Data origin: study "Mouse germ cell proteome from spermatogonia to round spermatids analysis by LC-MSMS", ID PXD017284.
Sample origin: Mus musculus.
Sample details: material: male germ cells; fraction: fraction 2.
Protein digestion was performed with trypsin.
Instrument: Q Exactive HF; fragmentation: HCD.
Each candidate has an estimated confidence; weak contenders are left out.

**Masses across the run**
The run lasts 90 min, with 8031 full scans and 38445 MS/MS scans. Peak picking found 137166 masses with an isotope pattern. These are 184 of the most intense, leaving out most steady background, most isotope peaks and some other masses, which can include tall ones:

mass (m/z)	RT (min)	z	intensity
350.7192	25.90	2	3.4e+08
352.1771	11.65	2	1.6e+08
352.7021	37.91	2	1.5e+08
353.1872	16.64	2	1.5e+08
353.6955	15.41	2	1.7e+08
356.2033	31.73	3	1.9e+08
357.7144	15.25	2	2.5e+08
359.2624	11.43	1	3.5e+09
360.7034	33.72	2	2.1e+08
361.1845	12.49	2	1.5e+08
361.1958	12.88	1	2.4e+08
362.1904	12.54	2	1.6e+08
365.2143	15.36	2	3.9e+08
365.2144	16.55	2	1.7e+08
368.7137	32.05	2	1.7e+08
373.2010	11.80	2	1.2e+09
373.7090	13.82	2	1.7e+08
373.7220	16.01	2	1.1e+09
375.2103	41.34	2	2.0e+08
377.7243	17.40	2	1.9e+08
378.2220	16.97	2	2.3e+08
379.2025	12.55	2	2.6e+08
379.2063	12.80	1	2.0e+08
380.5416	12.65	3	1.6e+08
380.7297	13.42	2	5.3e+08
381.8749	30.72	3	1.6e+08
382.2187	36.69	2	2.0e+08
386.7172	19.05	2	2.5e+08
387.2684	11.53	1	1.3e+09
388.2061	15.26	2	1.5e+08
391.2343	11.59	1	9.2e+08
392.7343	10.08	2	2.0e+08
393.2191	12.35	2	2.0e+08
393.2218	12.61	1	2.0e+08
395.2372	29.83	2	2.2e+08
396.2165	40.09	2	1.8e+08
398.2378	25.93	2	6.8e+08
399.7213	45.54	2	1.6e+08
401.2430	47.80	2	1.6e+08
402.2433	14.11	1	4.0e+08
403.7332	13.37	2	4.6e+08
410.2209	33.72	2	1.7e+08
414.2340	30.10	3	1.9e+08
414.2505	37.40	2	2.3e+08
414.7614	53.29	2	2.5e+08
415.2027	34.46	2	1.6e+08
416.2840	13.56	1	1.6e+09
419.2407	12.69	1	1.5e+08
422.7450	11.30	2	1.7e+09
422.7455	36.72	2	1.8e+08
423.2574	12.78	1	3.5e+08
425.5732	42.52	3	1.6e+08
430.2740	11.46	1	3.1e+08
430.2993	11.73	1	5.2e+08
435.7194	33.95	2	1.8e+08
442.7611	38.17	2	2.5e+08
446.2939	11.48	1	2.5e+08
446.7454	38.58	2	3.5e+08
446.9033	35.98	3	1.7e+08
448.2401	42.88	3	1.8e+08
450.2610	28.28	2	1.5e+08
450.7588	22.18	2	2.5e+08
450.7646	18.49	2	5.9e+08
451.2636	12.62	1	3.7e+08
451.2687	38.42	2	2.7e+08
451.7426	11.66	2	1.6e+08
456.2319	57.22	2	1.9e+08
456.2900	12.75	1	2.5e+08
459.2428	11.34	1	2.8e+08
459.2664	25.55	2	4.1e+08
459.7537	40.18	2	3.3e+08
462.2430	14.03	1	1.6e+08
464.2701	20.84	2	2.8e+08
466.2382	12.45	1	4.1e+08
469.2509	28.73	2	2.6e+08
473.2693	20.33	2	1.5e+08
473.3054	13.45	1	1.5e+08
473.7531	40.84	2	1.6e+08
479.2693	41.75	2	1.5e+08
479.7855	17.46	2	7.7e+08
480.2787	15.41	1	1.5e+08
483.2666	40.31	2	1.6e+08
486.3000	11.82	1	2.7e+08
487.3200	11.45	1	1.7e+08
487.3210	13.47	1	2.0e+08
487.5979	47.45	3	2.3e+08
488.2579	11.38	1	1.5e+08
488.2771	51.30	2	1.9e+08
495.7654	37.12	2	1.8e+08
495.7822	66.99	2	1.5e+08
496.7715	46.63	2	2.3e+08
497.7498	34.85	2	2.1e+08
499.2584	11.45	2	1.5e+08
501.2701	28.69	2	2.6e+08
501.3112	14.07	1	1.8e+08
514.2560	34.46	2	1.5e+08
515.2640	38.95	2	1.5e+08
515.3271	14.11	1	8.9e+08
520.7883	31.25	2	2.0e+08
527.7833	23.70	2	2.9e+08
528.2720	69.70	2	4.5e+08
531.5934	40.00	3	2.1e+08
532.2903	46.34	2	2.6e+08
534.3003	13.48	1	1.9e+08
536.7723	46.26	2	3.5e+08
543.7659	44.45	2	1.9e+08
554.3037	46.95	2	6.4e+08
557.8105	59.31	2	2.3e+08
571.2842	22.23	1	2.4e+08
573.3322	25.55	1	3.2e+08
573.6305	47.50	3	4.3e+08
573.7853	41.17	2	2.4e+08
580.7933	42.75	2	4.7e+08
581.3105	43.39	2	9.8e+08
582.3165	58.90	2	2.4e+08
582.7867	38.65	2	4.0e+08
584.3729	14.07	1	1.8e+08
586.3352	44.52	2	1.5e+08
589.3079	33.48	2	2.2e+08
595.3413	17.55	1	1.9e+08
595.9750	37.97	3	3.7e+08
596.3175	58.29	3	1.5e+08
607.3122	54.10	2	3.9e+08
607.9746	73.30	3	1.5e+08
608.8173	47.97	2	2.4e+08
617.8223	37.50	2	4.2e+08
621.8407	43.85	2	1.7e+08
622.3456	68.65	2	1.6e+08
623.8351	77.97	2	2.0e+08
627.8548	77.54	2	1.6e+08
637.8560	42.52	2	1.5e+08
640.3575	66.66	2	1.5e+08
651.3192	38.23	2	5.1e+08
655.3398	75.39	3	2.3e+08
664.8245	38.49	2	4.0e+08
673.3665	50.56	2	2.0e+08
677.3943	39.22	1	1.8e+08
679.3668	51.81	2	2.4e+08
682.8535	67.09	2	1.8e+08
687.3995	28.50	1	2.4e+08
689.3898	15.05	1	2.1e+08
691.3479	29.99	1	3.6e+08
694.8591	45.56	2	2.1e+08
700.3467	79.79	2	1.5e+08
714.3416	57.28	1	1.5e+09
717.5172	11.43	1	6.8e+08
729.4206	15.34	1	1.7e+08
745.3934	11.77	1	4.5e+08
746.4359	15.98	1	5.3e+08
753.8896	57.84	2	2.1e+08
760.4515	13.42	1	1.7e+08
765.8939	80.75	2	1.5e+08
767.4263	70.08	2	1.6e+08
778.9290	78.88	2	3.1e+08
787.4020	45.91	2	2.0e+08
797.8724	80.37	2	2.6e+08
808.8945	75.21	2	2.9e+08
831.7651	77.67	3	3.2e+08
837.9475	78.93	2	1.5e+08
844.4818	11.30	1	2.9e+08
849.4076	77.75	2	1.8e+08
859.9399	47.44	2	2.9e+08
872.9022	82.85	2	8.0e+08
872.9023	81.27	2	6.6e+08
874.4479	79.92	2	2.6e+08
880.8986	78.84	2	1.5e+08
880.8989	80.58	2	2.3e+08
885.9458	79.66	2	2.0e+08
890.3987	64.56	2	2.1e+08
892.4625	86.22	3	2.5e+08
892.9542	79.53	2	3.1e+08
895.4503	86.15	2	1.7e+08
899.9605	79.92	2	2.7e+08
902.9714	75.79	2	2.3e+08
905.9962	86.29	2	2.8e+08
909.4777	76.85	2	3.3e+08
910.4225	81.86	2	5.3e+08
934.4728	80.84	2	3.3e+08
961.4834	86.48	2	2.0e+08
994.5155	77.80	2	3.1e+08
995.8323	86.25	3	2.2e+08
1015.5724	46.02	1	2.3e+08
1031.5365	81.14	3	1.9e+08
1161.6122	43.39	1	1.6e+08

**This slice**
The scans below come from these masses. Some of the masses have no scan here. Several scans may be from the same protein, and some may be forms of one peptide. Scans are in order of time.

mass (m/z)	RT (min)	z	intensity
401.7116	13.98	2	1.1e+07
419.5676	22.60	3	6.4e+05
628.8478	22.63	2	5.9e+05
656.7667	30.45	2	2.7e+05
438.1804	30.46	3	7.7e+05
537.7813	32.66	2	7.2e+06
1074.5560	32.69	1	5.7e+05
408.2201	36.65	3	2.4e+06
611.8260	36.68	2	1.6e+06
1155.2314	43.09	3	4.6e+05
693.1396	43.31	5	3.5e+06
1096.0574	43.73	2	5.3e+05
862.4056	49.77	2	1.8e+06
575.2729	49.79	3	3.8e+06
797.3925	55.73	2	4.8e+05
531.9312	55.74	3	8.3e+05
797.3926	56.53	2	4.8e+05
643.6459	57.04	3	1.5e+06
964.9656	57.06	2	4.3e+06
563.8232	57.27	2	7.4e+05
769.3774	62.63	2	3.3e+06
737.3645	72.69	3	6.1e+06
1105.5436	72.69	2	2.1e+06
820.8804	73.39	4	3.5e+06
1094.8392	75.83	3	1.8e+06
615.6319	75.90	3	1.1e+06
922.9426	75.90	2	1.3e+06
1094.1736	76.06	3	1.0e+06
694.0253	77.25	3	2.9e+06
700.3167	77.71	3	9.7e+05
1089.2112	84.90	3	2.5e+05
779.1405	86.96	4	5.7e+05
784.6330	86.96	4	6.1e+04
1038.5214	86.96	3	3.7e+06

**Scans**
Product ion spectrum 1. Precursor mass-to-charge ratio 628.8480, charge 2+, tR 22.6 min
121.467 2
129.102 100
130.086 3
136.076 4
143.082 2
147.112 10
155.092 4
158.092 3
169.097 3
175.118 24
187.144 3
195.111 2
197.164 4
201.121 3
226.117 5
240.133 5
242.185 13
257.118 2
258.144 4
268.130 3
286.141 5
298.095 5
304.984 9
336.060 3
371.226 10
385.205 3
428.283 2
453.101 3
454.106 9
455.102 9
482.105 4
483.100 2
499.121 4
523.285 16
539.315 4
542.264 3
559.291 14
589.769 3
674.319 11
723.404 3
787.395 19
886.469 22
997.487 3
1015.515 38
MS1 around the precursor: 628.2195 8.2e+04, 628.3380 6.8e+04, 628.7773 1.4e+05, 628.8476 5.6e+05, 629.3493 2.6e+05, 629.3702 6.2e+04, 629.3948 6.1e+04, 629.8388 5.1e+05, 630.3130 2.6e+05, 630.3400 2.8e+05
Putative IDs:
* LKEVLDQQQR (99%)
Ion assignments:
| m/z | ion |
|---|---|
| 1015.515 | y8 |
| 175.118 | y1 |
| 886.469 | y7 |
| 787.395 | y6 |
| 559.291 | y4 |
| 242.185 | b2 |
| 674.319 | y5 |
| 371.226 | b3 |
| 240.133 | internal-KE-H2O |
| 258.144 | internal-KE |
| 158.092 | y1-NH3 |
| 542.264 | y4-NH3 |

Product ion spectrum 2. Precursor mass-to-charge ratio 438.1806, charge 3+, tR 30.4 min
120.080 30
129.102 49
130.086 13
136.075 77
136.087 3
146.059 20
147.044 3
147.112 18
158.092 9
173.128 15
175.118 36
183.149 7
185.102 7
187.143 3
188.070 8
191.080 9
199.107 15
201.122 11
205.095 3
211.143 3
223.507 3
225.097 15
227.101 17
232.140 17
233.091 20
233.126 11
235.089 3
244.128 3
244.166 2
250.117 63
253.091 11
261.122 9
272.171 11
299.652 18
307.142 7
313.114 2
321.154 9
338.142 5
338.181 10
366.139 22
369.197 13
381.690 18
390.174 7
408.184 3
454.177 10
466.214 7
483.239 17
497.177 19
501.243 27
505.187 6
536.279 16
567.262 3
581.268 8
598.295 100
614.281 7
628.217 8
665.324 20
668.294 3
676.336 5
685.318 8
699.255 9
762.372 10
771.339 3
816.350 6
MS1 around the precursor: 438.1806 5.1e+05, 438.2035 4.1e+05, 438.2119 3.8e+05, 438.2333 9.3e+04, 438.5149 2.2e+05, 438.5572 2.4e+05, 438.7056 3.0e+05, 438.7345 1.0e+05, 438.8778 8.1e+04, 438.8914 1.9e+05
Putative IDs:
* (ac)-ADHMMAMNHGR (99%)
Ion assignments:
| m/z | ion |
|---|---|
| 175.118 | y1 |
| 366.139 | b3 |
| 497.177 | b4 |
| 483.239 | y4 |
| 232.140 | y2 |
| 369.197 | y3 |
| 158.092 | y1-NH3 |
| 699.255 | b6 |
| 628.217 | b5 |
| 685.318 | y6 |
| 614.281 | y5 |
| 185.102 | y3 2+ |
| 466.214 | y4-NH3 |
| 816.350 | y7 |
| 338.142 | a3 |
| 668.294 | y6-NH3 |

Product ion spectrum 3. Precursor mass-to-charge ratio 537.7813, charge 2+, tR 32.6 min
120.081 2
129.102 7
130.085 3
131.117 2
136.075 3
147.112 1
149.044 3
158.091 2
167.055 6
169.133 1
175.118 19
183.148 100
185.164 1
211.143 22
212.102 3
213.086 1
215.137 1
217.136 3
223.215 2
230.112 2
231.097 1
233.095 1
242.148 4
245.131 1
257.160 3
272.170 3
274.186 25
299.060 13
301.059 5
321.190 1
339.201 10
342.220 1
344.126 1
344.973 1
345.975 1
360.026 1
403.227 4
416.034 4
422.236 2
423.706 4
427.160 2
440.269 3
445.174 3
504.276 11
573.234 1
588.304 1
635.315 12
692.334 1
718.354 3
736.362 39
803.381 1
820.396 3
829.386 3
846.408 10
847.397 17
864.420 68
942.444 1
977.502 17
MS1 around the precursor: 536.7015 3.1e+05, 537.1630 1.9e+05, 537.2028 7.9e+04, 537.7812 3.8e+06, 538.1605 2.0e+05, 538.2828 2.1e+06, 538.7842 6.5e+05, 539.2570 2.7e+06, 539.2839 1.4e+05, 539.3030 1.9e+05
Putative IDs:
* PIQTMTEVR (99%)
Ion assignments:
| m/z | ion |
|---|---|
| 183.148 | a2 |
| 864.420 | y7 |
| 736.362 | y6 |
| 274.186 | y2 |
| 211.143 | b2 |
| 175.118 | y1 |
| 977.502 | y8 |
| 847.397 | y7-NH3 |
| 635.315 | y5 |
| 504.276 | y4 |
| 846.408 | y7-H2O |
| 339.201 | b3 |
| 242.148 | internal-IQ |
| 403.227 | y3 |
| 423.706 | y7-H2O 2+ |
| 257.160 | y2-NH3 |
| 212.102 | internal-QT-H2O |
| 718.354 | y6-H2O |
| 422.236 | b4-H2O |
| 158.091 | y1-NH3 |
| 230.112 | internal-QT |
| 321.190 | b3-H2O |
| 231.097 | internal-TE |
| 213.086 | internal-TE-H2O |
| 233.095 | internal-TM |

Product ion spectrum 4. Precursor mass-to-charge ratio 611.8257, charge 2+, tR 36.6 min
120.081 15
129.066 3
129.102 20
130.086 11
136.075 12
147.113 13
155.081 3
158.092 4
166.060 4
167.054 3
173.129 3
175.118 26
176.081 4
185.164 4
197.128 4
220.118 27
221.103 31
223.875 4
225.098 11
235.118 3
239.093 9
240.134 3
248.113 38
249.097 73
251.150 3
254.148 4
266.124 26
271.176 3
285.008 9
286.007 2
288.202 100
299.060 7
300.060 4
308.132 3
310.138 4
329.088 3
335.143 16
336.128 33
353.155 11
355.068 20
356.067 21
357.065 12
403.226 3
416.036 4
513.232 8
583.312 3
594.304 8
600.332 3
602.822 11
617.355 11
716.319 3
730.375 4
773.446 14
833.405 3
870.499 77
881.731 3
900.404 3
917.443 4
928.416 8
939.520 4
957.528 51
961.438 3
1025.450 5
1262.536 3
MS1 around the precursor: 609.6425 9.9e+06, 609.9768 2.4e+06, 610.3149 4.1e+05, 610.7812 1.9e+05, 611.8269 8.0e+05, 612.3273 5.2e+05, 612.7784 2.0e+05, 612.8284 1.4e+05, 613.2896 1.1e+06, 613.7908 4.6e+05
Putative IDs:
* QHSPGVLTDLR (99%)
Ion assignments:
| m/z | ion |
|---|---|
| 288.202 | y2 |
| 870.499 | y8 |
| 249.097 | b2-NH3 |
| 957.528 | y9 |
| 248.113 | b2-H2O |
| 336.128 | b3-NH3 |
| 266.124 | b2 |
| 175.118 | y1 |
| 335.143 | b3-H2O |
| 773.446 | y7 |
| 225.098 | internal-HS |
| 602.822 | prec-H2O 2+ |
| 617.355 | y5 |
| 353.155 | b3 |
| 158.092 | y1-NH3 |
| 917.443 | b9-H2O |
| 939.520 | y9-H2O |
| 254.148 | internal-PGV |
| 271.176 | y2-NH3 |
| 403.226 | y3 |
| 155.081 | internal-PG |
| 600.332 | y5-NH3 |

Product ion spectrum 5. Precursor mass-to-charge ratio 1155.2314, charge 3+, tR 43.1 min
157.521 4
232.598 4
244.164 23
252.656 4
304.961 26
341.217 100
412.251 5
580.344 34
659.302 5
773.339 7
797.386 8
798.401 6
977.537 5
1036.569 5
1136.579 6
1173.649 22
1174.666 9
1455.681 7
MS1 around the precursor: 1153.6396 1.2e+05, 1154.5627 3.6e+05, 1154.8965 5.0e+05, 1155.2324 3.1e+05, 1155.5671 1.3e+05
Putative IDs:
* GSIDREDGSFQGPTGNQHIYQPVGKPDPAAPPK as its M+3 isotope (60%)
* none of these (40%)
Ion assignments:
| m/z | ion |
|---|---|
| 341.217 | y3 |
| 580.344 | y6 |
| 244.164 | y2 |
| 1173.649 | y12 |
| 773.339 | b7 |
| 412.251 | y4 |
| 977.537 | y10 |

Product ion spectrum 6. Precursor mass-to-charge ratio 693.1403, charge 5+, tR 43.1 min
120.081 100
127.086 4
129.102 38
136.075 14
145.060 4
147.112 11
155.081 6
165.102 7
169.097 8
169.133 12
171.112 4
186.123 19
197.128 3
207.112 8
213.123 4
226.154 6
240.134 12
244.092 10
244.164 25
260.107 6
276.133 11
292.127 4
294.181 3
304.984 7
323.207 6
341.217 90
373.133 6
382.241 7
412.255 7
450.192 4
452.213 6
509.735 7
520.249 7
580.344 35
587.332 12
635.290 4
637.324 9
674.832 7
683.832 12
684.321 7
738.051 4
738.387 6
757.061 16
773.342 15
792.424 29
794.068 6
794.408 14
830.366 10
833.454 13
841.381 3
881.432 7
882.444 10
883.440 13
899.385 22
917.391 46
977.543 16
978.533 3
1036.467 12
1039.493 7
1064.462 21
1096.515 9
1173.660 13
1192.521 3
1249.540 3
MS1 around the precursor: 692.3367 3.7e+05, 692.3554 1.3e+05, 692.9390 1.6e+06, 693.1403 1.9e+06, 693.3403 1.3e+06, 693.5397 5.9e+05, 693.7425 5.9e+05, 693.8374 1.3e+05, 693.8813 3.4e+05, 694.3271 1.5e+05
Putative IDs:
* GSIDREDGSFQGPTGNQHIYQPVGKPDPAAPPK as its M+1 isotope (90%)
Ion assignments:
| m/z | ion |
|---|---|
| 120.081 | imm F |
| 341.217 | y3 |
| 917.391 | b9 |
| 129.102 | y1-H2O |
| 580.344 | y6 |
| 792.424 | y8 |
| 244.164 | y2 |
| 899.385 | b9-H2O |
| 1064.462 | b10 |
| 186.123 | internal-GK |
| 757.061 | y22 3+ |
| 977.543 | y10 |
| 773.342 | b7 |
| 136.075 | imm Y |
| 1173.660 | y12 |
| 240.134 | b3-H2O |
| 1036.467 | a10 |
| 169.133 | internal-PV-CO |
| 587.332 | y12 2+ |
| 276.133 | internal-FQ |
| 147.112 | y1 |
| 830.366 | b8 |
| 169.097 | internal-PA |
| 382.241 | internal-PVGK |
| 412.255 | y4 |
| 738.387 | y21 3+ M+1 |
| 323.207 | y3-H2O |
| 452.213 | internal-PDPAA |
| 226.154 | y2-H2O |
| 155.081 | internal-GP |
| 450.192 | b9-H2O 2+ |
| 171.112 | y3 2+ |
| 635.290 | internal-PTGNQH |
| 145.060 | b2 |
| 292.127 | internal-YQ |
| 738.051 | y21 3+ |
| 127.086 | internal-GP-CO |
| 1249.540 | b12 |
| 1192.521 | b11 |
| 197.128 | internal-PV |

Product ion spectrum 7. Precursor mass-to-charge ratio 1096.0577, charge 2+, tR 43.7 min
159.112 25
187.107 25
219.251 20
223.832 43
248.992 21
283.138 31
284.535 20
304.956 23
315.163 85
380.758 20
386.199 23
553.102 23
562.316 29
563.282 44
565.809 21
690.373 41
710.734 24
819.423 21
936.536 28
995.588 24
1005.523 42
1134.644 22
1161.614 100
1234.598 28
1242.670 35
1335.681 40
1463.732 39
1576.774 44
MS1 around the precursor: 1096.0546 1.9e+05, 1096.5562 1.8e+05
Putative IDs:
* SVQATQLQTTQSVEGATGSAVK (90%)
Ion assignments:
| m/z | ion |
|---|---|
| 315.163 | b3 |
| 1005.523 | y11 |
| 690.373 | y8 |
| 1335.681 | y14 |
| 1463.732 | y15 |
| 562.316 | y6 |
| 1234.598 | y13 |
| 159.112 | a2 |
| 187.107 | b2 |
| 386.199 | b4 |
| 819.423 | y9 |

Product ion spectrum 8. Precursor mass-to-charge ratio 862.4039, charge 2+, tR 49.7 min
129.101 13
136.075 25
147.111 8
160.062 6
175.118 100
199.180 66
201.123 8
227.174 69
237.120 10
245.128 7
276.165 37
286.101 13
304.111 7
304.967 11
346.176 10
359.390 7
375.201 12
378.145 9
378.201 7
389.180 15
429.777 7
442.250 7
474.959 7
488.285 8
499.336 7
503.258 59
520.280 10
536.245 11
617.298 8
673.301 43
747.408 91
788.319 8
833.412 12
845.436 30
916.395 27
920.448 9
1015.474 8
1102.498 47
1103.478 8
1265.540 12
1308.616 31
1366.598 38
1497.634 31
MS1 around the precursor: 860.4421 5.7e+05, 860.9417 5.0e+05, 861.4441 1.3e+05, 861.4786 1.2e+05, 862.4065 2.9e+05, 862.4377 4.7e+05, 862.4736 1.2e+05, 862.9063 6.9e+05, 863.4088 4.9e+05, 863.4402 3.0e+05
Putative IDs:
* ILMTYSVQDHMETR (99%)
Ion assignments:
| m/z | ion |
|---|---|
| 175.118 | y1 |
| 227.174 | b2 |
| 199.180 | a2 |
| 1102.498 | y9 |
| 673.301 | y5 |
| 1366.598 | y11 |
| 276.165 | y2 |
| 1497.634 | y12 |
| 916.395 | y7 |
| 136.075 | imm Y |
| 1265.540 | y10 |
| 536.245 | y4 |
| 346.176 | internal-LMT |
| 1015.474 | y8 |
| 788.319 | y6 |
| 245.128 | internal-LM |

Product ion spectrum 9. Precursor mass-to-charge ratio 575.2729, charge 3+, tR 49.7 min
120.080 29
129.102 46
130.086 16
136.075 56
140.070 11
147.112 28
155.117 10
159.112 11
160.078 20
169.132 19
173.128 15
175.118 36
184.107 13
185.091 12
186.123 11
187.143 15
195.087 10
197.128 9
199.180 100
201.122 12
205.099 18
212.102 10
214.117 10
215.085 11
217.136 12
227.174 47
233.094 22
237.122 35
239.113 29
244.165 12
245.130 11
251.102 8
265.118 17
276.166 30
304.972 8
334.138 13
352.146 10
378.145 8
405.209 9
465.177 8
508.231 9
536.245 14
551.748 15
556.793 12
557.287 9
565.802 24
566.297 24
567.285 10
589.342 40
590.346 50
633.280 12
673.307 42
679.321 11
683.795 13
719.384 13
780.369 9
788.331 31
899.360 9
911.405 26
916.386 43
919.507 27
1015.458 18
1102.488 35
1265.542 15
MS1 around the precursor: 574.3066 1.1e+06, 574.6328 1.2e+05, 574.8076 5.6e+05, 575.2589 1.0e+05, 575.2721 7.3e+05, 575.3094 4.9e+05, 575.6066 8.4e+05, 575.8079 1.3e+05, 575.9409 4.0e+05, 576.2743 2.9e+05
Same neutral mass as scan 8, at another charge and at about the same time. Recurring here: scan 8's y2, y4, y5, y6, y7, y8, y9 and y10.
Putative IDs:
* ILMTYSVQDHMETR (99%)
Ion assignments:
| m/z | ion |
|---|---|
| 199.180 | a2 |
| 136.075 | imm Y |
| 227.174 | b2 |
| 916.386 | y7 |
| 673.307 | y5 |
| 175.118 | y1 |
| 237.122 | internal-TY-CO |
| 1102.488 | y9 |
| 788.331 | y6 |
| 276.166 | y2 |
| 233.094 | internal-MT |
| 1015.458 | y8 |
| 205.099 | internal-MT-CO |
| 265.118 | internal-TY |
| 1265.542 | y10 |
| 551.748 | y9 2+ |
| 536.245 | y4 |
| 334.138 | internal-TYS-H2O |
| 683.795 | y11 2+ |
| 217.136 | internal-LM-CO |
| 633.280 | y10 2+ |
| 245.130 | internal-LM |
| 215.085 | internal-MT-H2O |
| 352.146 | internal-TYS |
| 508.231 | y8 2+ |
| 899.360 | y7-NH3 |
| 405.209 | y3 |
| 251.102 | internal-YS |

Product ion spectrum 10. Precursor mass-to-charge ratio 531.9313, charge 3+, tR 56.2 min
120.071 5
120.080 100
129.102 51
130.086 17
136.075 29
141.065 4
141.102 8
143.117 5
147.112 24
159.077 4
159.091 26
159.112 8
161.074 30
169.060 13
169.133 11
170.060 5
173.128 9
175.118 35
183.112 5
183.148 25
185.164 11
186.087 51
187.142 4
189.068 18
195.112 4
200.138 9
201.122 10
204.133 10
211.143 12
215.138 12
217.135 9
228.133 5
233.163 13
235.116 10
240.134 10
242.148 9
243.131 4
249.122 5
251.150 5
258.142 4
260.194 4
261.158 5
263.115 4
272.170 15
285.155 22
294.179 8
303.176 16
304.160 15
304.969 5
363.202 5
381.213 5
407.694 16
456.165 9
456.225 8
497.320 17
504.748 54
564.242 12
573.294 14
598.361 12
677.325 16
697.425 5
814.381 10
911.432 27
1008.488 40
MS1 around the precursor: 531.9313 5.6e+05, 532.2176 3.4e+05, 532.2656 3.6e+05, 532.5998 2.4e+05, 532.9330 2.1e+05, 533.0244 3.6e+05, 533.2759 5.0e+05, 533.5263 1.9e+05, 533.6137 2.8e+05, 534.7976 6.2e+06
Putative IDs:
* GMGQVLPPHLMEER (99%)
Ion assignments:
| m/z | ion |
|---|---|
| 504.748 | y8 2+ |
| 1008.488 | y8 |
| 175.118 | y1 |
| 161.074 | a2 |
| 911.432 | y7 |
| 285.155 | internal-GQV |
| 189.068 | b2 |
| 407.694 | y6 2+ |
| 677.325 | y5 |
| 304.160 | y2 |
| 564.242 | y4 |
| 814.381 | y6 |
| 456.225 | y7 2+ |

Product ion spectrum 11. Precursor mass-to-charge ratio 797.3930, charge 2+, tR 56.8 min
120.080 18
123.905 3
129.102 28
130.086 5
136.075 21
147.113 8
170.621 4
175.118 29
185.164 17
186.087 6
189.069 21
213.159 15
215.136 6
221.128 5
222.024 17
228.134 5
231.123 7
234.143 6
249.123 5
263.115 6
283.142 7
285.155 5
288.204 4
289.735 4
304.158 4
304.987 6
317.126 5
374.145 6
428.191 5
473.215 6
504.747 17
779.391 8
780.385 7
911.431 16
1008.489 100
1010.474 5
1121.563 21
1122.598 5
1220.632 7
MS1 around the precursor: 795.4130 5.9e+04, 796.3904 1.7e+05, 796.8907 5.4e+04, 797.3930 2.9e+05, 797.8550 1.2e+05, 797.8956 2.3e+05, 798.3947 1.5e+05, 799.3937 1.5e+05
Same neutral mass as scan 10, in a different charge state. Shared peaks include scan 10's b2, y1, y2, y7, y8 and y8 2+.
Putative IDs:
* GMGQVLPPHLMEER (99%)
Ion assignments:
| m/z | ion |
|---|---|
| 1008.489 | y8 |
| 175.118 | y1 |
| 189.069 | b2 |
| 1121.563 | y9 |
| 504.747 | y8 2+ |
| 185.164 | internal-VL-CO |
| 911.431 | y7 |
| 213.159 | internal-VL |
| 1220.632 | y10 |
| 473.215 | b5 |
| 374.145 | b4 |
| 186.087 | internal-GQ |
| 317.126 | internal-MGQ |
| 285.155 | internal-GQV |
| 228.134 | internal-QV |
| 304.158 | y2 |

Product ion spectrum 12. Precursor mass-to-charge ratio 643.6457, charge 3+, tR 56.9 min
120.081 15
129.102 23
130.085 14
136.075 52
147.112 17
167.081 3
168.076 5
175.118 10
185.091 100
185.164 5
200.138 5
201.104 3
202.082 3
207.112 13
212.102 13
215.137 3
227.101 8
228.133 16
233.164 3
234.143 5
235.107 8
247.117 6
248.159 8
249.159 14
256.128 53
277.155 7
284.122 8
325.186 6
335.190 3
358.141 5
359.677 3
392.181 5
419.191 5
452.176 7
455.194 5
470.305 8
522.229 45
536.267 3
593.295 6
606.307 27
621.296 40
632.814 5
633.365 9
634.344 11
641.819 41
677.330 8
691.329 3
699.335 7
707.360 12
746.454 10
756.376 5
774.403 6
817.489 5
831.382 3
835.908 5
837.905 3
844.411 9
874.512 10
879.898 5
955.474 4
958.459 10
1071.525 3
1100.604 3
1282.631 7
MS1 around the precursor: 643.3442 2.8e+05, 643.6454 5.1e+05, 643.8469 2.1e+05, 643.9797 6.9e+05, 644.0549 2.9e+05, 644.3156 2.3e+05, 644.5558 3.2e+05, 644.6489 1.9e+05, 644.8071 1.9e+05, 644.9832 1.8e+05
Putative IDs:
* (ac)-AAAYLDPNLNHTPSSSTK (99%)
Ion assignments:
| m/z | ion |
|---|---|
| 185.091 | b2 |
| 256.128 | b3 |
| 136.075 | imm Y |
| 641.819 | y12 2+ |
| 606.307 | y6 |
| 129.102 | y1-H2O |
| 147.112 | y1 |
| 228.133 | a3 |
| 249.159 | internal-YL-CO |
| 130.085 | y1-NH3 |
| 212.102 | internal-PN |
| 207.112 | internal-AY-CO |
| 707.360 | y7 |
| 958.459 | y9 |
| 844.411 | y8 |
| 235.107 | internal-AY |
| 248.159 | y2 |
| 677.330 | internal-PNLNHT |
| 699.335 | y13 2+ |
| 277.155 | internal-YL |
| 1282.631 | y12 |
| 593.295 | y11 2+ |
| 325.186 | internal-PNL |
| 632.814 | y12-H2O 2+ |
| 419.191 | b4 |
| 392.181 | internal-YLD |
| 1071.525 | y10 |
| 536.267 | y10 2+ |
| 335.190 | y3 |
| 167.081 | b2-H2O |

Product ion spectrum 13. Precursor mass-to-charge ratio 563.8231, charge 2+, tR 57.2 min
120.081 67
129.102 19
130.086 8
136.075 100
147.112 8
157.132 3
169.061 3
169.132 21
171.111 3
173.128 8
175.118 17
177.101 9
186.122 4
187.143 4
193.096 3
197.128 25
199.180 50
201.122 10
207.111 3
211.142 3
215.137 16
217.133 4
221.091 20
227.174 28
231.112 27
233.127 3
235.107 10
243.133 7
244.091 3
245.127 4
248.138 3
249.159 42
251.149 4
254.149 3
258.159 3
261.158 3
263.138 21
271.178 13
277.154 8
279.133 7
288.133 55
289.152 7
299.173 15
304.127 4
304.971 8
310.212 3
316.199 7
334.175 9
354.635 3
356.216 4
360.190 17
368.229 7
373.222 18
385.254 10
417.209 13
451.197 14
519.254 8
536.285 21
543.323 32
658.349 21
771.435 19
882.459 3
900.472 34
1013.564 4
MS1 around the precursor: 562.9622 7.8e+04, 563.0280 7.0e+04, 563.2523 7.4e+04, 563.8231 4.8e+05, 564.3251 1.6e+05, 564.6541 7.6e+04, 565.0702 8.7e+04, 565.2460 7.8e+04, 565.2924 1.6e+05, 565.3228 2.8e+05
Putative IDs: unidentified

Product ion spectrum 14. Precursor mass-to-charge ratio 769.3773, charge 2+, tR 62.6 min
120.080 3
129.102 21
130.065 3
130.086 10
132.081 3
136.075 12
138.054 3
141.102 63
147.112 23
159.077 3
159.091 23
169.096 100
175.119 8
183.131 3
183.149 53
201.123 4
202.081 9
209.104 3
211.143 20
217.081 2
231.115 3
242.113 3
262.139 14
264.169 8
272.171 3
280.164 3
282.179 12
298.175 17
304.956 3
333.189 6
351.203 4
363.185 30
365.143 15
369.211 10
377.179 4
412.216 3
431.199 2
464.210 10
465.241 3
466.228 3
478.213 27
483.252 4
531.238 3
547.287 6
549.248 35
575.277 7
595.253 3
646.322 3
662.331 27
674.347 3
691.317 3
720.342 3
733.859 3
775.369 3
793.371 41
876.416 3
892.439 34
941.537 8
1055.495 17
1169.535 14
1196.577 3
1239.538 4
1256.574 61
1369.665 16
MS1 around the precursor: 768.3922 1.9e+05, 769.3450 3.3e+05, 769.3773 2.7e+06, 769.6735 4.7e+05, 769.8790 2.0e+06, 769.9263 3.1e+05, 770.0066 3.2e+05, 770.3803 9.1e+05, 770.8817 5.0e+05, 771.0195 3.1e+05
Putative IDs:
* APISNYVMLADTDK (99%)
Ion assignments:
| m/z | ion |
|---|---|
| 169.096 | b2 |
| 141.102 | a2 |
| 1256.574 | y11 |
| 183.149 | internal-PI-CO |
| 793.371 | y7 |
| 549.248 | y5 |
| 892.439 | y8 |
| 363.185 | y3 |
| 662.331 | y6 |
| 478.213 | y4 |
| 147.112 | y1 |
| 129.102 | y1-H2O |
| 211.143 | internal-PI |
| 1055.495 | y9 |
| 298.175 | internal-PIS |
| 1369.665 | y12 |
| 365.143 | internal-SNY |
| 262.139 | y2 |
| 1169.535 | y10 |
| 282.179 | b3 |
| 136.075 | imm Y |
| 369.211 | b4 |
| 464.210 | internal-SNYV |
| 130.086 | y1-NH3 |
| 202.081 | internal-SN |
| 264.169 | b3-H2O |
| 575.277 | internal-PISNY |
| 483.252 | b5 |
| 1239.538 | y11-NH3 |
| 351.203 | b4-H2O |
| 201.123 | internal-IS |
| 377.179 | internal-NYV |
| 466.228 | b5-NH3 |
| 280.164 | internal-PIS-H2O |
| 465.241 | b5-H2O |
| 412.216 | internal-PISN |
| 876.416 | b8 |
| 646.322 | b6 |
| 733.859 | y13 2+ |
| 531.238 | y5-H2O |
| 775.369 | y7-H2O |
| 231.115 | internal-VM |
| 674.347 | internal-PISNYV |
| 217.081 | internal-DT |

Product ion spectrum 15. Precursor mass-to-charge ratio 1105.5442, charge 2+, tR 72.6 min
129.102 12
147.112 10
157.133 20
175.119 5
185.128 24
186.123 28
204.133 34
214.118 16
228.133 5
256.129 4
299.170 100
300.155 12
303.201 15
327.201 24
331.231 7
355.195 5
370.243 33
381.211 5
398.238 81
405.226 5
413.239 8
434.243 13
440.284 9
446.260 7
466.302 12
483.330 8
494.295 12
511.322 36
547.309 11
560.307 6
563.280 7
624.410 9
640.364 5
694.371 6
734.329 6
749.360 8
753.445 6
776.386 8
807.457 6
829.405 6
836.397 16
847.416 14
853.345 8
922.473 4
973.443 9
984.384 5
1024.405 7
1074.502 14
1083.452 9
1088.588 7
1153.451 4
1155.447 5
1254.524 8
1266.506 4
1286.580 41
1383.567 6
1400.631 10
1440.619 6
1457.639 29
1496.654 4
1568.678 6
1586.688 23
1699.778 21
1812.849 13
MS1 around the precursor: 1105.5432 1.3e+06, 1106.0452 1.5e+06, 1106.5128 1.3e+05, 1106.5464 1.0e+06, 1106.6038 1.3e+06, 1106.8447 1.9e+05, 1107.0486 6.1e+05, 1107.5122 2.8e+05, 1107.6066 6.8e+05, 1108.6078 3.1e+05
Putative IDs:
* AINVLLEGNPDTHSWEMVGK (99%)
Ion assignments:
| m/z | ion |
|---|---|
| 299.170 | b3 |
| 398.238 | b4 |
| 1286.580 | y11 |
| 511.322 | b5 |
| 204.133 | y2 |
| 370.243 | a4 |
| 1457.639 | y13 |
| 186.123 | y2-H2O |
| 327.201 | internal-INV |
| 185.128 | b2 |
| 1586.688 | y14 |
| 1699.778 | y15 |
| 157.133 | a2 |
| 214.118 | internal-NV |
| 836.397 | y7 |
| 303.201 | y3 |
| 1074.502 | y9 |
| 1812.849 | y16 |
| 434.243 | y4 |
| 129.102 | y1-H2O |
| 494.295 | b5-NH3 |
| 300.155 | internal-LEG |
| 147.112 | y1 |
| 1400.631 | y12 |
| 624.410 | b6 |
| 973.443 | y8 |
| 440.284 | internal-INVL |
| 483.330 | a5 |
| 413.239 | internal-LLEG |
| 749.360 | y6 |
| 563.280 | y5 |
| 753.445 | b7 |
| 1568.678 | y14-H2O |
| 1440.619 | y13-NH3 |
| 228.133 | internal-IN |
| 381.211 | b4-NH3 |

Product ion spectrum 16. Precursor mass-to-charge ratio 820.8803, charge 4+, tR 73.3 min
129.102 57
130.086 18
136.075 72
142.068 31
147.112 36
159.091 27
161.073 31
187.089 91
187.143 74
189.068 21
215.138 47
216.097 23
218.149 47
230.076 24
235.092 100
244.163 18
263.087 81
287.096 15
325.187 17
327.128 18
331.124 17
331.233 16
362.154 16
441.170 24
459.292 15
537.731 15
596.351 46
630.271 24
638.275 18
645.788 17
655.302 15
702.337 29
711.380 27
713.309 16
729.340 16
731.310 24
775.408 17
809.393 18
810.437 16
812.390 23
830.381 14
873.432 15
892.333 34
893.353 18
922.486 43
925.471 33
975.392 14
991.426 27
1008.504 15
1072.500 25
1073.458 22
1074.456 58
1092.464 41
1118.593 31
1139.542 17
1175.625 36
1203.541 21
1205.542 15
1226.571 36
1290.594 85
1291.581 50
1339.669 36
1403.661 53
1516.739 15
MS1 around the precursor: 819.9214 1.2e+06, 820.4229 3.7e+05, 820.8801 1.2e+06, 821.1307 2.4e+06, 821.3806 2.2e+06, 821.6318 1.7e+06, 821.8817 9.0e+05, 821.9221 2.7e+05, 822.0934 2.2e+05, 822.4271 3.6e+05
Putative IDs:
* MMVDKDGDVTITNDGATILSMM(ox)DVDHQIAK (85%)
* MMVDKDGDVTITNDGATILSM(ox)MDVDHQIAK (10%)
The doubt is over which residue is modified.
Ion assignments (top candidate):
| m/z | ion |
|---|---|
| 235.092 | a2 |
| 1290.594 | y11 |
| 263.087 | b2 |
| 187.143 | internal-TI-CO |
| 1074.456 | b10-H2O |
| 129.102 | y1-H2O |
| 1403.661 | y12 |
| 215.138 | internal-TI |
| 218.149 | y2 |
| 596.351 | y5 |
| 1092.464 | b10 |
| 147.112 | y1 |
| 1339.669 | y12-CH4SO |
| 1226.571 | y11-CH4SO |
| 925.471 | y8 |
| 702.337 | y12 2+ |
| 991.426 | b9 |
| 711.380 | y6 |
| 1072.500 | y9 |
| 230.076 | internal-ND |
| 216.097 | internal-TN |
| 1203.541 | y10 |
| 809.393 | y14 2+ |
| 130.086 | y1-NH3 |
| 1139.542 | y10-CH4SO |
| 331.124 | internal-TND |
| 645.788 | y11 2+ |
| 331.233 | y3 |
| 810.437 | y7 |
| 362.154 | b3 |
| 537.731 | b10-H2O 2+ |
| 1205.542 | b11 |
| 1516.739 | y13 |
| 873.432 | y16 2+ |
| 1008.504 | y9-CH4SO |
| 287.096 | internal-NDG |
| 459.292 | y4 |

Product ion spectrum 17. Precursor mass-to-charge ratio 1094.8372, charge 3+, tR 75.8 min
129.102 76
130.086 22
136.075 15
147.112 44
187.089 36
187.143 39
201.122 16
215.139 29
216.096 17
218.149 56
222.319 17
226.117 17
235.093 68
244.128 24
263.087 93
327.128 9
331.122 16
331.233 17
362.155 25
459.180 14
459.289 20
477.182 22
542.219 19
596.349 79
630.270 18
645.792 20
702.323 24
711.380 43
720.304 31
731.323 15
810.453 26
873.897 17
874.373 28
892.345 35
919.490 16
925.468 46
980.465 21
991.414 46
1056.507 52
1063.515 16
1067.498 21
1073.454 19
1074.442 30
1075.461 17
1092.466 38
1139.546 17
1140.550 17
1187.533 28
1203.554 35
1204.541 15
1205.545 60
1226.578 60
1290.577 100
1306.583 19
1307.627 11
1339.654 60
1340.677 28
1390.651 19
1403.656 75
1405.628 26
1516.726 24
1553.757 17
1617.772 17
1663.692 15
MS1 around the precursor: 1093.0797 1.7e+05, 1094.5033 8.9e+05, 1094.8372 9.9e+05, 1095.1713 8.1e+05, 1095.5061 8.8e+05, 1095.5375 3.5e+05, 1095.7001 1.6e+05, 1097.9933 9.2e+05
Putative IDs:
* MMVDKDGDVTITNDGATILSM(ox)MDVDHQIAK as its M+2 isotope (60%)
* MMVDKDGDVTITN(deam)DGATILSM(ox)MDVDHQIAK as its M+1 isotope (30%)
* MMVDKDGDVTITNDGATILSMM(ox)DVDHQIAK as its M+2 isotope (5%)
Ion assignments (top candidate):
| m/z | ion |
|---|---|
| 1290.577 | y11 |
| 263.087 | b2 |
| 596.349 | y5 |
| 129.102 | y1-H2O |
| 1403.656 | y12 |
| 235.093 | a2 |
| 1226.578 | y11-CH4SO |
| 1205.545 | b11 |
| 1339.654 | y12-CH4SO |
| 218.149 | y2 |
| 1056.507 | y9 |
| 925.468 | y8 |
| 991.414 | b9 |
| 147.112 | y1 |
| 711.380 | y6 |
| 187.143 | internal-TI-CO |
| 1092.466 | b10 |
| 892.345 | b8 |
| 1203.554 | y10 |
| 720.304 | b6 |
| 1074.442 | b10-H2O |
| 215.139 | internal-TI |
| 874.373 | b17-NH3 2+ |
| 1187.533 | b11-H2O |
| 810.453 | y7 |
| 362.155 | b3 |
| 244.128 | internal-DK |
| 1516.726 | y13 |
| 130.086 | y1-NH3 |
| 477.182 | b4 |
| 459.289 | y4 |
| 645.792 | y11 2+ |
| 1306.583 | b12 |
| 331.233 | y3 |
| 1140.550 | y10-CH4SO M+1 |
| 1139.546 | y10-CH4SO |
| 1617.772 | y14 |
| 216.096 | internal-TN |
| 331.122 | internal-TND |
| 201.122 | y2-NH3 |

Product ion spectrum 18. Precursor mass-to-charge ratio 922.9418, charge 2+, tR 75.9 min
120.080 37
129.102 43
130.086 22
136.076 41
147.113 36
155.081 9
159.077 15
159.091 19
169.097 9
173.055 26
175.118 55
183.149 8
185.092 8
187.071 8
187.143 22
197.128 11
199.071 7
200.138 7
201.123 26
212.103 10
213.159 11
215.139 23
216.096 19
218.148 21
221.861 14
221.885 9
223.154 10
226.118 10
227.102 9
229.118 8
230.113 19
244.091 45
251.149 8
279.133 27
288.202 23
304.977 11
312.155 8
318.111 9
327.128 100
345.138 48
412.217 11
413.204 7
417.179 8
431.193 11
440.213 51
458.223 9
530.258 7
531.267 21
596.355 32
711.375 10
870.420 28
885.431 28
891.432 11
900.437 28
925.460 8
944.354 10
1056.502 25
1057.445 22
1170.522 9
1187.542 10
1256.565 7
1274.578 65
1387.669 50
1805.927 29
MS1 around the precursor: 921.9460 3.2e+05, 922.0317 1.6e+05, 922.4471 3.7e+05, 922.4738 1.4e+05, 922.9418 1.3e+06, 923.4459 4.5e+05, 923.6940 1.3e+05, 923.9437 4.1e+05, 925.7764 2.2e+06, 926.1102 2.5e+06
Compared with scan 16, this peptide measures about 1435.62 Da lighter. The peaks in common include scan 16's y1, y2, y5, y6 and y8.
Putative IDs:
* DGATILSMMDVDHQIAK (99%)
Ion assignments:
| m/z | ion |
|---|---|
| 327.128 | b4-H2O |
| 1274.578 | y11 |
| 440.213 | b5-H2O |
| 1387.669 | y12 |
| 345.138 | b4 |
| 244.091 | b3 |
| 129.102 | y1-H2O |
| 147.113 | y1 |
| 596.355 | y5 |
| 201.123 | y2-NH3 |
| 173.055 | b2 |
| 1056.502 | y9 |
| 215.139 | internal-TI |
| 130.086 | y1-NH3 |
| 187.143 | internal-TI-CO |
| 218.148 | y2 |
| 230.113 | internal-GAT |
| 216.096 | a3 |
| 197.128 | internal-TI-H2O |
| 212.103 | internal-GAT-H2O |
| 711.375 | y6 |
| 1187.542 | y10 |
| 458.223 | b5 |
| 1170.522 | y10-NH3 |
| 925.460 | y8 |
| 1256.565 | y11-H2O |
| 200.138 | y2-H2O |

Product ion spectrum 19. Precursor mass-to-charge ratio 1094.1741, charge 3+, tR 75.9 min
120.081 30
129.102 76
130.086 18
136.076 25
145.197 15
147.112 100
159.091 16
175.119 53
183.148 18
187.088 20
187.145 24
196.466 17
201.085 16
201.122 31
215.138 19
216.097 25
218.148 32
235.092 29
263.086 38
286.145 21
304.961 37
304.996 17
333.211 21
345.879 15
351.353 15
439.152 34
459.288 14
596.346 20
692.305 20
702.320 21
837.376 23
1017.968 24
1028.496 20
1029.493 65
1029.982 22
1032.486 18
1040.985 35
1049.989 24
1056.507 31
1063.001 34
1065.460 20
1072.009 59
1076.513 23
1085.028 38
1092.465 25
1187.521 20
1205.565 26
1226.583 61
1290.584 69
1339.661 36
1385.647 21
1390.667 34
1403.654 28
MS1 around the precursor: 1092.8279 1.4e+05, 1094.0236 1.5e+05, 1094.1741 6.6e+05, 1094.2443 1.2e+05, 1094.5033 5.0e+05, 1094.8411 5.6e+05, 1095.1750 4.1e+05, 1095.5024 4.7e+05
Same neutral mass as scan 16, at another charge, but 3 min later. A modification may sit on another residue here, which would move the fragments between the two sites. The peaks in common include scan 16's b2, b10, y1, y2, y4, y5, y11 and y12.
Putative IDs:
* MMVDKDGDVTITNDGATILSM(ox)MDVDHQIAK (75%)
* MMVDKDGDVTITNDGATILSMM(ox)DVDHQIAK (10%)
The doubt is over which residue is modified.
Ion assignments (top candidate):
| m/z | ion |
|---|---|
| 147.112 | y1 |
| 129.102 | y1-H2O |
| 1290.584 | y11 |
| 1029.493 | y19-H2O 2+ |
| 1226.583 | y11-CH4SO |
| 263.086 | b2 |
| 1339.661 | y12-CH4SO |
| 218.148 | y2 |
| 1056.507 | y9 |
| 201.122 | y2-NH3 |
| 235.092 | a2 |
| 1403.654 | y12 |
| 1092.465 | b10 |
| 1029.982 | y19-NH3 2+ |
| 1385.647 | y12-H2O |
| 1187.521 | b11-H2O |
| 596.346 | y5 |
| 130.086 | y1-NH3 |
| 459.288 | y4 |

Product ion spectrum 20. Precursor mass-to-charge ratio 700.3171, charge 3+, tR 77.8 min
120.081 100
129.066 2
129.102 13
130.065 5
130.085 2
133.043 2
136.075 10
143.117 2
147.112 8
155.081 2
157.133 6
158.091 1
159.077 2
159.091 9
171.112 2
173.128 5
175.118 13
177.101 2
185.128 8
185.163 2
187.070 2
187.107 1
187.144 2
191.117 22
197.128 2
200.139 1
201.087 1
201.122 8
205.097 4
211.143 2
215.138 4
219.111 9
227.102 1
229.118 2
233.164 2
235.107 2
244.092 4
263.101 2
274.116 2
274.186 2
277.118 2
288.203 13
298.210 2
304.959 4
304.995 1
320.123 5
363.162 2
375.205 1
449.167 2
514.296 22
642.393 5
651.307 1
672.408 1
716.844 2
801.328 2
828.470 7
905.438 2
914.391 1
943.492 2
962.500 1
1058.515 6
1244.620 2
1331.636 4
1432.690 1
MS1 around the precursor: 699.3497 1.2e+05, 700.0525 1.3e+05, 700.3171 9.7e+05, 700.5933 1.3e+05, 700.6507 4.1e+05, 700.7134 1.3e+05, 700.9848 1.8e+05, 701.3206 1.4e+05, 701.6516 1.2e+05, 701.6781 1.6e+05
Putative IDs:
* FADGFETSWDDWKPEIR (99%)
Ion assignments:
| m/z | ion |
|---|---|
| 120.081 | imm F |
| 191.117 | a2 |
| 514.296 | y4 |
| 288.203 | y2 |
| 175.118 | y1 |
| 219.111 | b2 |
| 159.091 | imm W |
| 828.470 | y6 |
| 1058.515 | y8 |
| 642.393 | y5 |
| 320.123 | internal-DGF |
| 1331.636 | y10 |
| 244.092 | internal-ADG |
| 205.097 | internal-GF |
| 943.492 | y7 |
| 177.101 | internal-GF-CO |
| 187.070 | internal-AD |
| 277.118 | internal-FE |
| 274.116 | internal-SW |
| 716.844 | y11 2+ |
| 449.167 | internal-DGFE |
| 159.077 | internal-AD-CO |
| 227.102 | internal-PE |
| 158.091 | y1-NH3 |
| 1432.690 | y11 |

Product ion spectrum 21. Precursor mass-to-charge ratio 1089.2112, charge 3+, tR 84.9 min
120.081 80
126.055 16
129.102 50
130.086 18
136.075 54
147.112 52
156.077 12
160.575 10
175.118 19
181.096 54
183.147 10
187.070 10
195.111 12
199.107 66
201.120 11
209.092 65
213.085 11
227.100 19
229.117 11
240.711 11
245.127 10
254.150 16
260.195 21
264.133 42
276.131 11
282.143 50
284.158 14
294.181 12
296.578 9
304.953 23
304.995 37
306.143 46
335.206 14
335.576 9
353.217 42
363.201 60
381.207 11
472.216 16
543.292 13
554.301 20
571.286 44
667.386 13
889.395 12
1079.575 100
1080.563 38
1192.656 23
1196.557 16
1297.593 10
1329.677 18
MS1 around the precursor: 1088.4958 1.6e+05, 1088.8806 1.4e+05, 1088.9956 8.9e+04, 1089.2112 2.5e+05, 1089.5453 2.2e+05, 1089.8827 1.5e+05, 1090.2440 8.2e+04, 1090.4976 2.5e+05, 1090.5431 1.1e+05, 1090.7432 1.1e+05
Putative IDs:
* EPPPSVLEADLTEGDLANSHLPSEVLYMLK as its M+1 isotope (90%)
Ion assignments:
| m/z | ion |
|---|---|
| 1079.575 | y9 |
| 199.107 | a2 |
| 209.092 | b2-H2O |
| 136.075 | imm Y |
| 147.112 | y1 |
| 282.143 | internal-PPS |
| 129.102 | y1-H2O |
| 306.143 | b3-H2O |
| 264.133 | internal-PPS-H2O |
| 1192.656 | y10 |
| 260.195 | y2 |
| 554.301 | y4 |
| 227.100 | b2 |
| 1329.677 | y24 2+ |
| 130.086 | y1-NH3 |
| 284.158 | internal-PSV |
| 667.386 | y5 |

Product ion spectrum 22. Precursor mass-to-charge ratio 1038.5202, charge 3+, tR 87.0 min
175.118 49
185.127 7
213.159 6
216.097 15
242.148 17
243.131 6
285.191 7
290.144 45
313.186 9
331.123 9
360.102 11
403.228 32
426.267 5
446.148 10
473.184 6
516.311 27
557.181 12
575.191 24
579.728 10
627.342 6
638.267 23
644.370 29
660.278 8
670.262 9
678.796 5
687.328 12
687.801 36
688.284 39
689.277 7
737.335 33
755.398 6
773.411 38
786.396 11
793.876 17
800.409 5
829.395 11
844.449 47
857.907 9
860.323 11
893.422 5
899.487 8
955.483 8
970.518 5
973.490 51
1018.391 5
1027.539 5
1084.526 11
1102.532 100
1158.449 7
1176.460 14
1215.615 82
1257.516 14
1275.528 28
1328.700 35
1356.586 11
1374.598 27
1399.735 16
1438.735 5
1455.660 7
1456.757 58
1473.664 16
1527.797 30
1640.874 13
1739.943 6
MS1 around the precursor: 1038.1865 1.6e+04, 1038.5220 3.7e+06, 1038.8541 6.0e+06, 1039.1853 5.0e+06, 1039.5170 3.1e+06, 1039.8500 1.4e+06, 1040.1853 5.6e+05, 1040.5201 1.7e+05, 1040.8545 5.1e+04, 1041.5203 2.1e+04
Putative IDs:
* SQDDEIGDGTTGVVVLAGALLEEAEQLLDR (99%)
Ion assignments:
| m/z | ion |
|---|---|
| 1102.532 | y9 |
| 1215.615 | y10 |
| 1456.757 | y13 |
| 973.490 | y8 |
| 175.118 | y1 |
| 844.449 | y7 |
| 290.144 | y2 |
| 773.411 | y6 |
| 1328.700 | y11 |
| 403.228 | y3 |
| 1527.797 | y14 |
| 644.370 | y5 |
| 1275.528 | b13 |
| 1374.598 | b14 |
| 516.311 | y4 |
| 575.191 | b5 |
| 242.148 | internal-QL |
| 1473.664 | b15 |
| 1399.735 | y12 |
| 216.097 | b2 |
| 1176.460 | b12 |
| 1257.516 | b13-H2O |
| 1640.874 | y15 |
| 557.181 | b5-H2O |
| 860.323 | b8 |
| 1356.586 | b14-H2O |
| 360.102 | internal-DDE |
| 1084.526 | y9-H2O |
| 446.148 | b4 |
| 670.262 | b6-H2O |
| 313.186 | internal-LAGA |
| 331.123 | b3 |
| 955.483 | y8-H2O |
| 1455.660 | b15-H2O |
| 1158.449 | b12-H2O |
| 185.127 | internal-LA |
| 1739.943 | y16 |
| 755.398 | y6-H2O |
| 243.131 | internal-EI |
| 213.159 | internal-VL |
| 627.342 | y5-NH3 |
| 473.184 | internal-DDEI |
| 1018.391 | b10 |
| 1438.735 | y13-H2O |

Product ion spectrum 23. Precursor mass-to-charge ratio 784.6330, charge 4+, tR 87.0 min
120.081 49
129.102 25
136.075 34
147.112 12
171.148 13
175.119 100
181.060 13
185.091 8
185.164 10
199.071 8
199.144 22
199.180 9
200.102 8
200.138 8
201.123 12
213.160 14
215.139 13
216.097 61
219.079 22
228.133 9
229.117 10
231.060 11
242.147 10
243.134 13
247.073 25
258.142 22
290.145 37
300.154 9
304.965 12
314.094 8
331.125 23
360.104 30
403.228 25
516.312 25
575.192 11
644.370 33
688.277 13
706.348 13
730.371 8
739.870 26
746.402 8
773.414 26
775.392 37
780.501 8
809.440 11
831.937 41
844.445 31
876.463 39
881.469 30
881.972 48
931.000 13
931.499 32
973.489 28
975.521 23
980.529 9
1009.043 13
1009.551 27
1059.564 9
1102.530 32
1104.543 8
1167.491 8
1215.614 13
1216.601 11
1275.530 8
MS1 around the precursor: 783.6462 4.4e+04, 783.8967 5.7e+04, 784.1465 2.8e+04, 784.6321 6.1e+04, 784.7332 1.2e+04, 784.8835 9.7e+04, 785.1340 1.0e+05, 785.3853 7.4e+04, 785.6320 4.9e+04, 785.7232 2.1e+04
Compared with scan 22, this peptide measures about 21.96 Da heavier. The peaks in common include that scan's y1, y2, y3, y4, y5, y6, y7 and y8.
Putative IDs:
* SQDDEIGDGTTGVVVLAGALLEEAEQLLDR and a sodium ion in place of a proton (+21.982 Da), position not fixed by the fragments (90%)
Ion assignments:
| m/z | ion |
|---|---|
| 175.119 | y1 |
| 216.097 | b2 |
| 881.972 | y16 2+ M+1 |
| 831.937 | y15 2+ |
| 775.392 | y14 2+ |
| 290.145 | y2 |
| 644.370 | y5 |
| 844.445 | y7 |
| 881.469 | y16 2+ |
| 360.104 | internal-DDE |
| 973.489 | y8 |
| 1009.551 | y19 2+ M+1 |
| 739.870 | y13 2+ |
| 773.414 | y6 |
| 516.312 | y4 |
| 403.228 | y3 |
| 331.125 | b3 |
| 258.142 | internal-TGV |
| 199.144 | internal-VV |
| 213.160 | internal-VL |
| 171.148 | internal-VV-CO |
| 1009.043 | y19 2+ |
| 243.134 | internal-EI |
| 1215.614 | y24-H2O 2+ |
| 931.000 | y17 2+ |
| 215.139 | internal-EI-CO |
| 688.277 | b6 |
| 201.123 | internal-LD-CO |
| 231.060 | internal-DD |
| 575.192 | b5 |
| 185.164 | internal-VL-CO |
| 242.147 | internal-QL |
| 229.117 | internal-LD |
| 980.529 | y18 2+ |
| 300.154 | internal-EIG |
| 1059.564 | y20 2+ |
| 314.094 | b3-NH3 |
| 200.102 | internal-AGA |
| 1275.530 | b13 |
| 199.071 | b2-NH3 |

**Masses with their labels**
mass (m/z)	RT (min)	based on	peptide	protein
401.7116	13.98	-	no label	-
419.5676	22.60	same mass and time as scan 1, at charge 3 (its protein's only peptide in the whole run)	LKEVLDQQQR	Znf277 (rests on one peptide)
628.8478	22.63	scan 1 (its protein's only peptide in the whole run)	LKEVLDQQQR	Znf277 (rests on one peptide)
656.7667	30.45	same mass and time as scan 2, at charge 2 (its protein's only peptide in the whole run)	(ac)-ADHMMAMNHGR	Cited2 (rests on one peptide)
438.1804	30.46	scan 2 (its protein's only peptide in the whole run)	(ac)-ADHMMAMNHGR	Cited2 (rests on one peptide)
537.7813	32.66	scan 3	PIQTMTEVR	Cct5
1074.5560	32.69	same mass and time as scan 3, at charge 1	PIQTMTEVR	Cct5
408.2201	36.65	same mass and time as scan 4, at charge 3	QHSPGVLTDLR	Dicer1
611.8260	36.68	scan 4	QHSPGVLTDLR	Dicer1
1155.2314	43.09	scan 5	GSIDREDGSFQGPTGNQHIYQPVGKPDPAAPPK as its M+3 isotope (uncertain)	Ptk2, if the peptide is right
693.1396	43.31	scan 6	GSIDREDGSFQGPTGNQHIYQPVGKPDPAAPPK as its M+1 isotope	Ptk2
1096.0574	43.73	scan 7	SVQATQLQTTQSVEGATGSAVK	Ubap2l
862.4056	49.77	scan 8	ILMTYSVQDHMETR	Baz1b
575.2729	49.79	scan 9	ILMTYSVQDHMETR	Baz1b
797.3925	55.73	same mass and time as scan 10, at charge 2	GMGQVLPPHLMEER	Ptk2
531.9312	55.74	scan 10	GMGQVLPPHLMEER	Ptk2
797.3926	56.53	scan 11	GMGQVLPPHLMEER	Ptk2
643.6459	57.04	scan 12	(ac)-AAAYLDPNLNHTPSSSTK	Ptk2
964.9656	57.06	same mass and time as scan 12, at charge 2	(ac)-AAAYLDPNLNHTPSSSTK	Ptk2
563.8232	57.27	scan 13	no label	-
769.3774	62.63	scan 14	APISNYVMLADTDK	Dicer1
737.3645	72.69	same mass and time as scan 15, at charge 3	AINVLLEGNPDTHSWEMVGK	Ubap2l
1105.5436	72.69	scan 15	AINVLLEGNPDTHSWEMVGK	Ubap2l
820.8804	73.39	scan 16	MMVDKDGDVTITNDGATILSMM(ox)DVDHQIAK (site uncertain)	Cct5
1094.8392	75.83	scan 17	MMVDKDGDVTITNDGATILSM(ox)MDVDHQIAK as its M+2 isotope (modification uncertain)	Cct5
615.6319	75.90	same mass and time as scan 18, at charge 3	DGATILSMMDVDHQIAK	Cct5
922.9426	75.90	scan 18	DGATILSMMDVDHQIAK	Cct5
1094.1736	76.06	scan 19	MMVDKDGDVTITNDGATILSM(ox)MDVDHQIAK (site uncertain)	Cct5
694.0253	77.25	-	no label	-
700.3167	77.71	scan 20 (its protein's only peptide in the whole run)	FADGFETSWDDWKPEIR	Bltp1 (rests on one peptide)
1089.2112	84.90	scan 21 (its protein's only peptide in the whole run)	EPPPSVLEADLTEGDLANSHLPSEVLYMLK as its M+1 isotope	Pnpla6 (rests on one peptide)
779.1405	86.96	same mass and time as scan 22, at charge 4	SQDDEIGDGTTGVVVLAGALLEEAEQLLDR	Cct5
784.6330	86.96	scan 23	SQDDEIGDGTTGVVVLAGALLEEAEQLLDR with a sodium ion in place of a proton (+21.982 Da) (unlocalised)	Cct5
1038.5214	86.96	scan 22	SQDDEIGDGTTGVVVLAGALLEEAEQLLDR	Cct5

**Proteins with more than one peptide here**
- Scans 3, 16, 17, 18, 19, 22 and 23: 4 peptides of T-complex protein 1 subunit epsilon (Cct5, P80316). These scans cover residues 60-89, 97-126 and 470-478 of its 541 residues.
- Scans 4 and 14: 2 peptides of Endoribonuclease Dicer (Dicer1, Q8R418). These scans cover residues 555-568 and 1720-1730 of its 1916 residues.
- Scans 6, 10, 11 and 12: 3 peptides of Focal adhesion kinase 1 (Ptk2, P34152). These scans cover residues 2-19, 798-811 and 842-874 of its 1052 residues. Scan 5 may belong here too.
- Scans 7 and 15: 2 peptides of Ubiquitin-associated protein 2-like (Ubap2l, Q80X50). These scans cover residues 82-101 and 643-664 of its 1107 residues.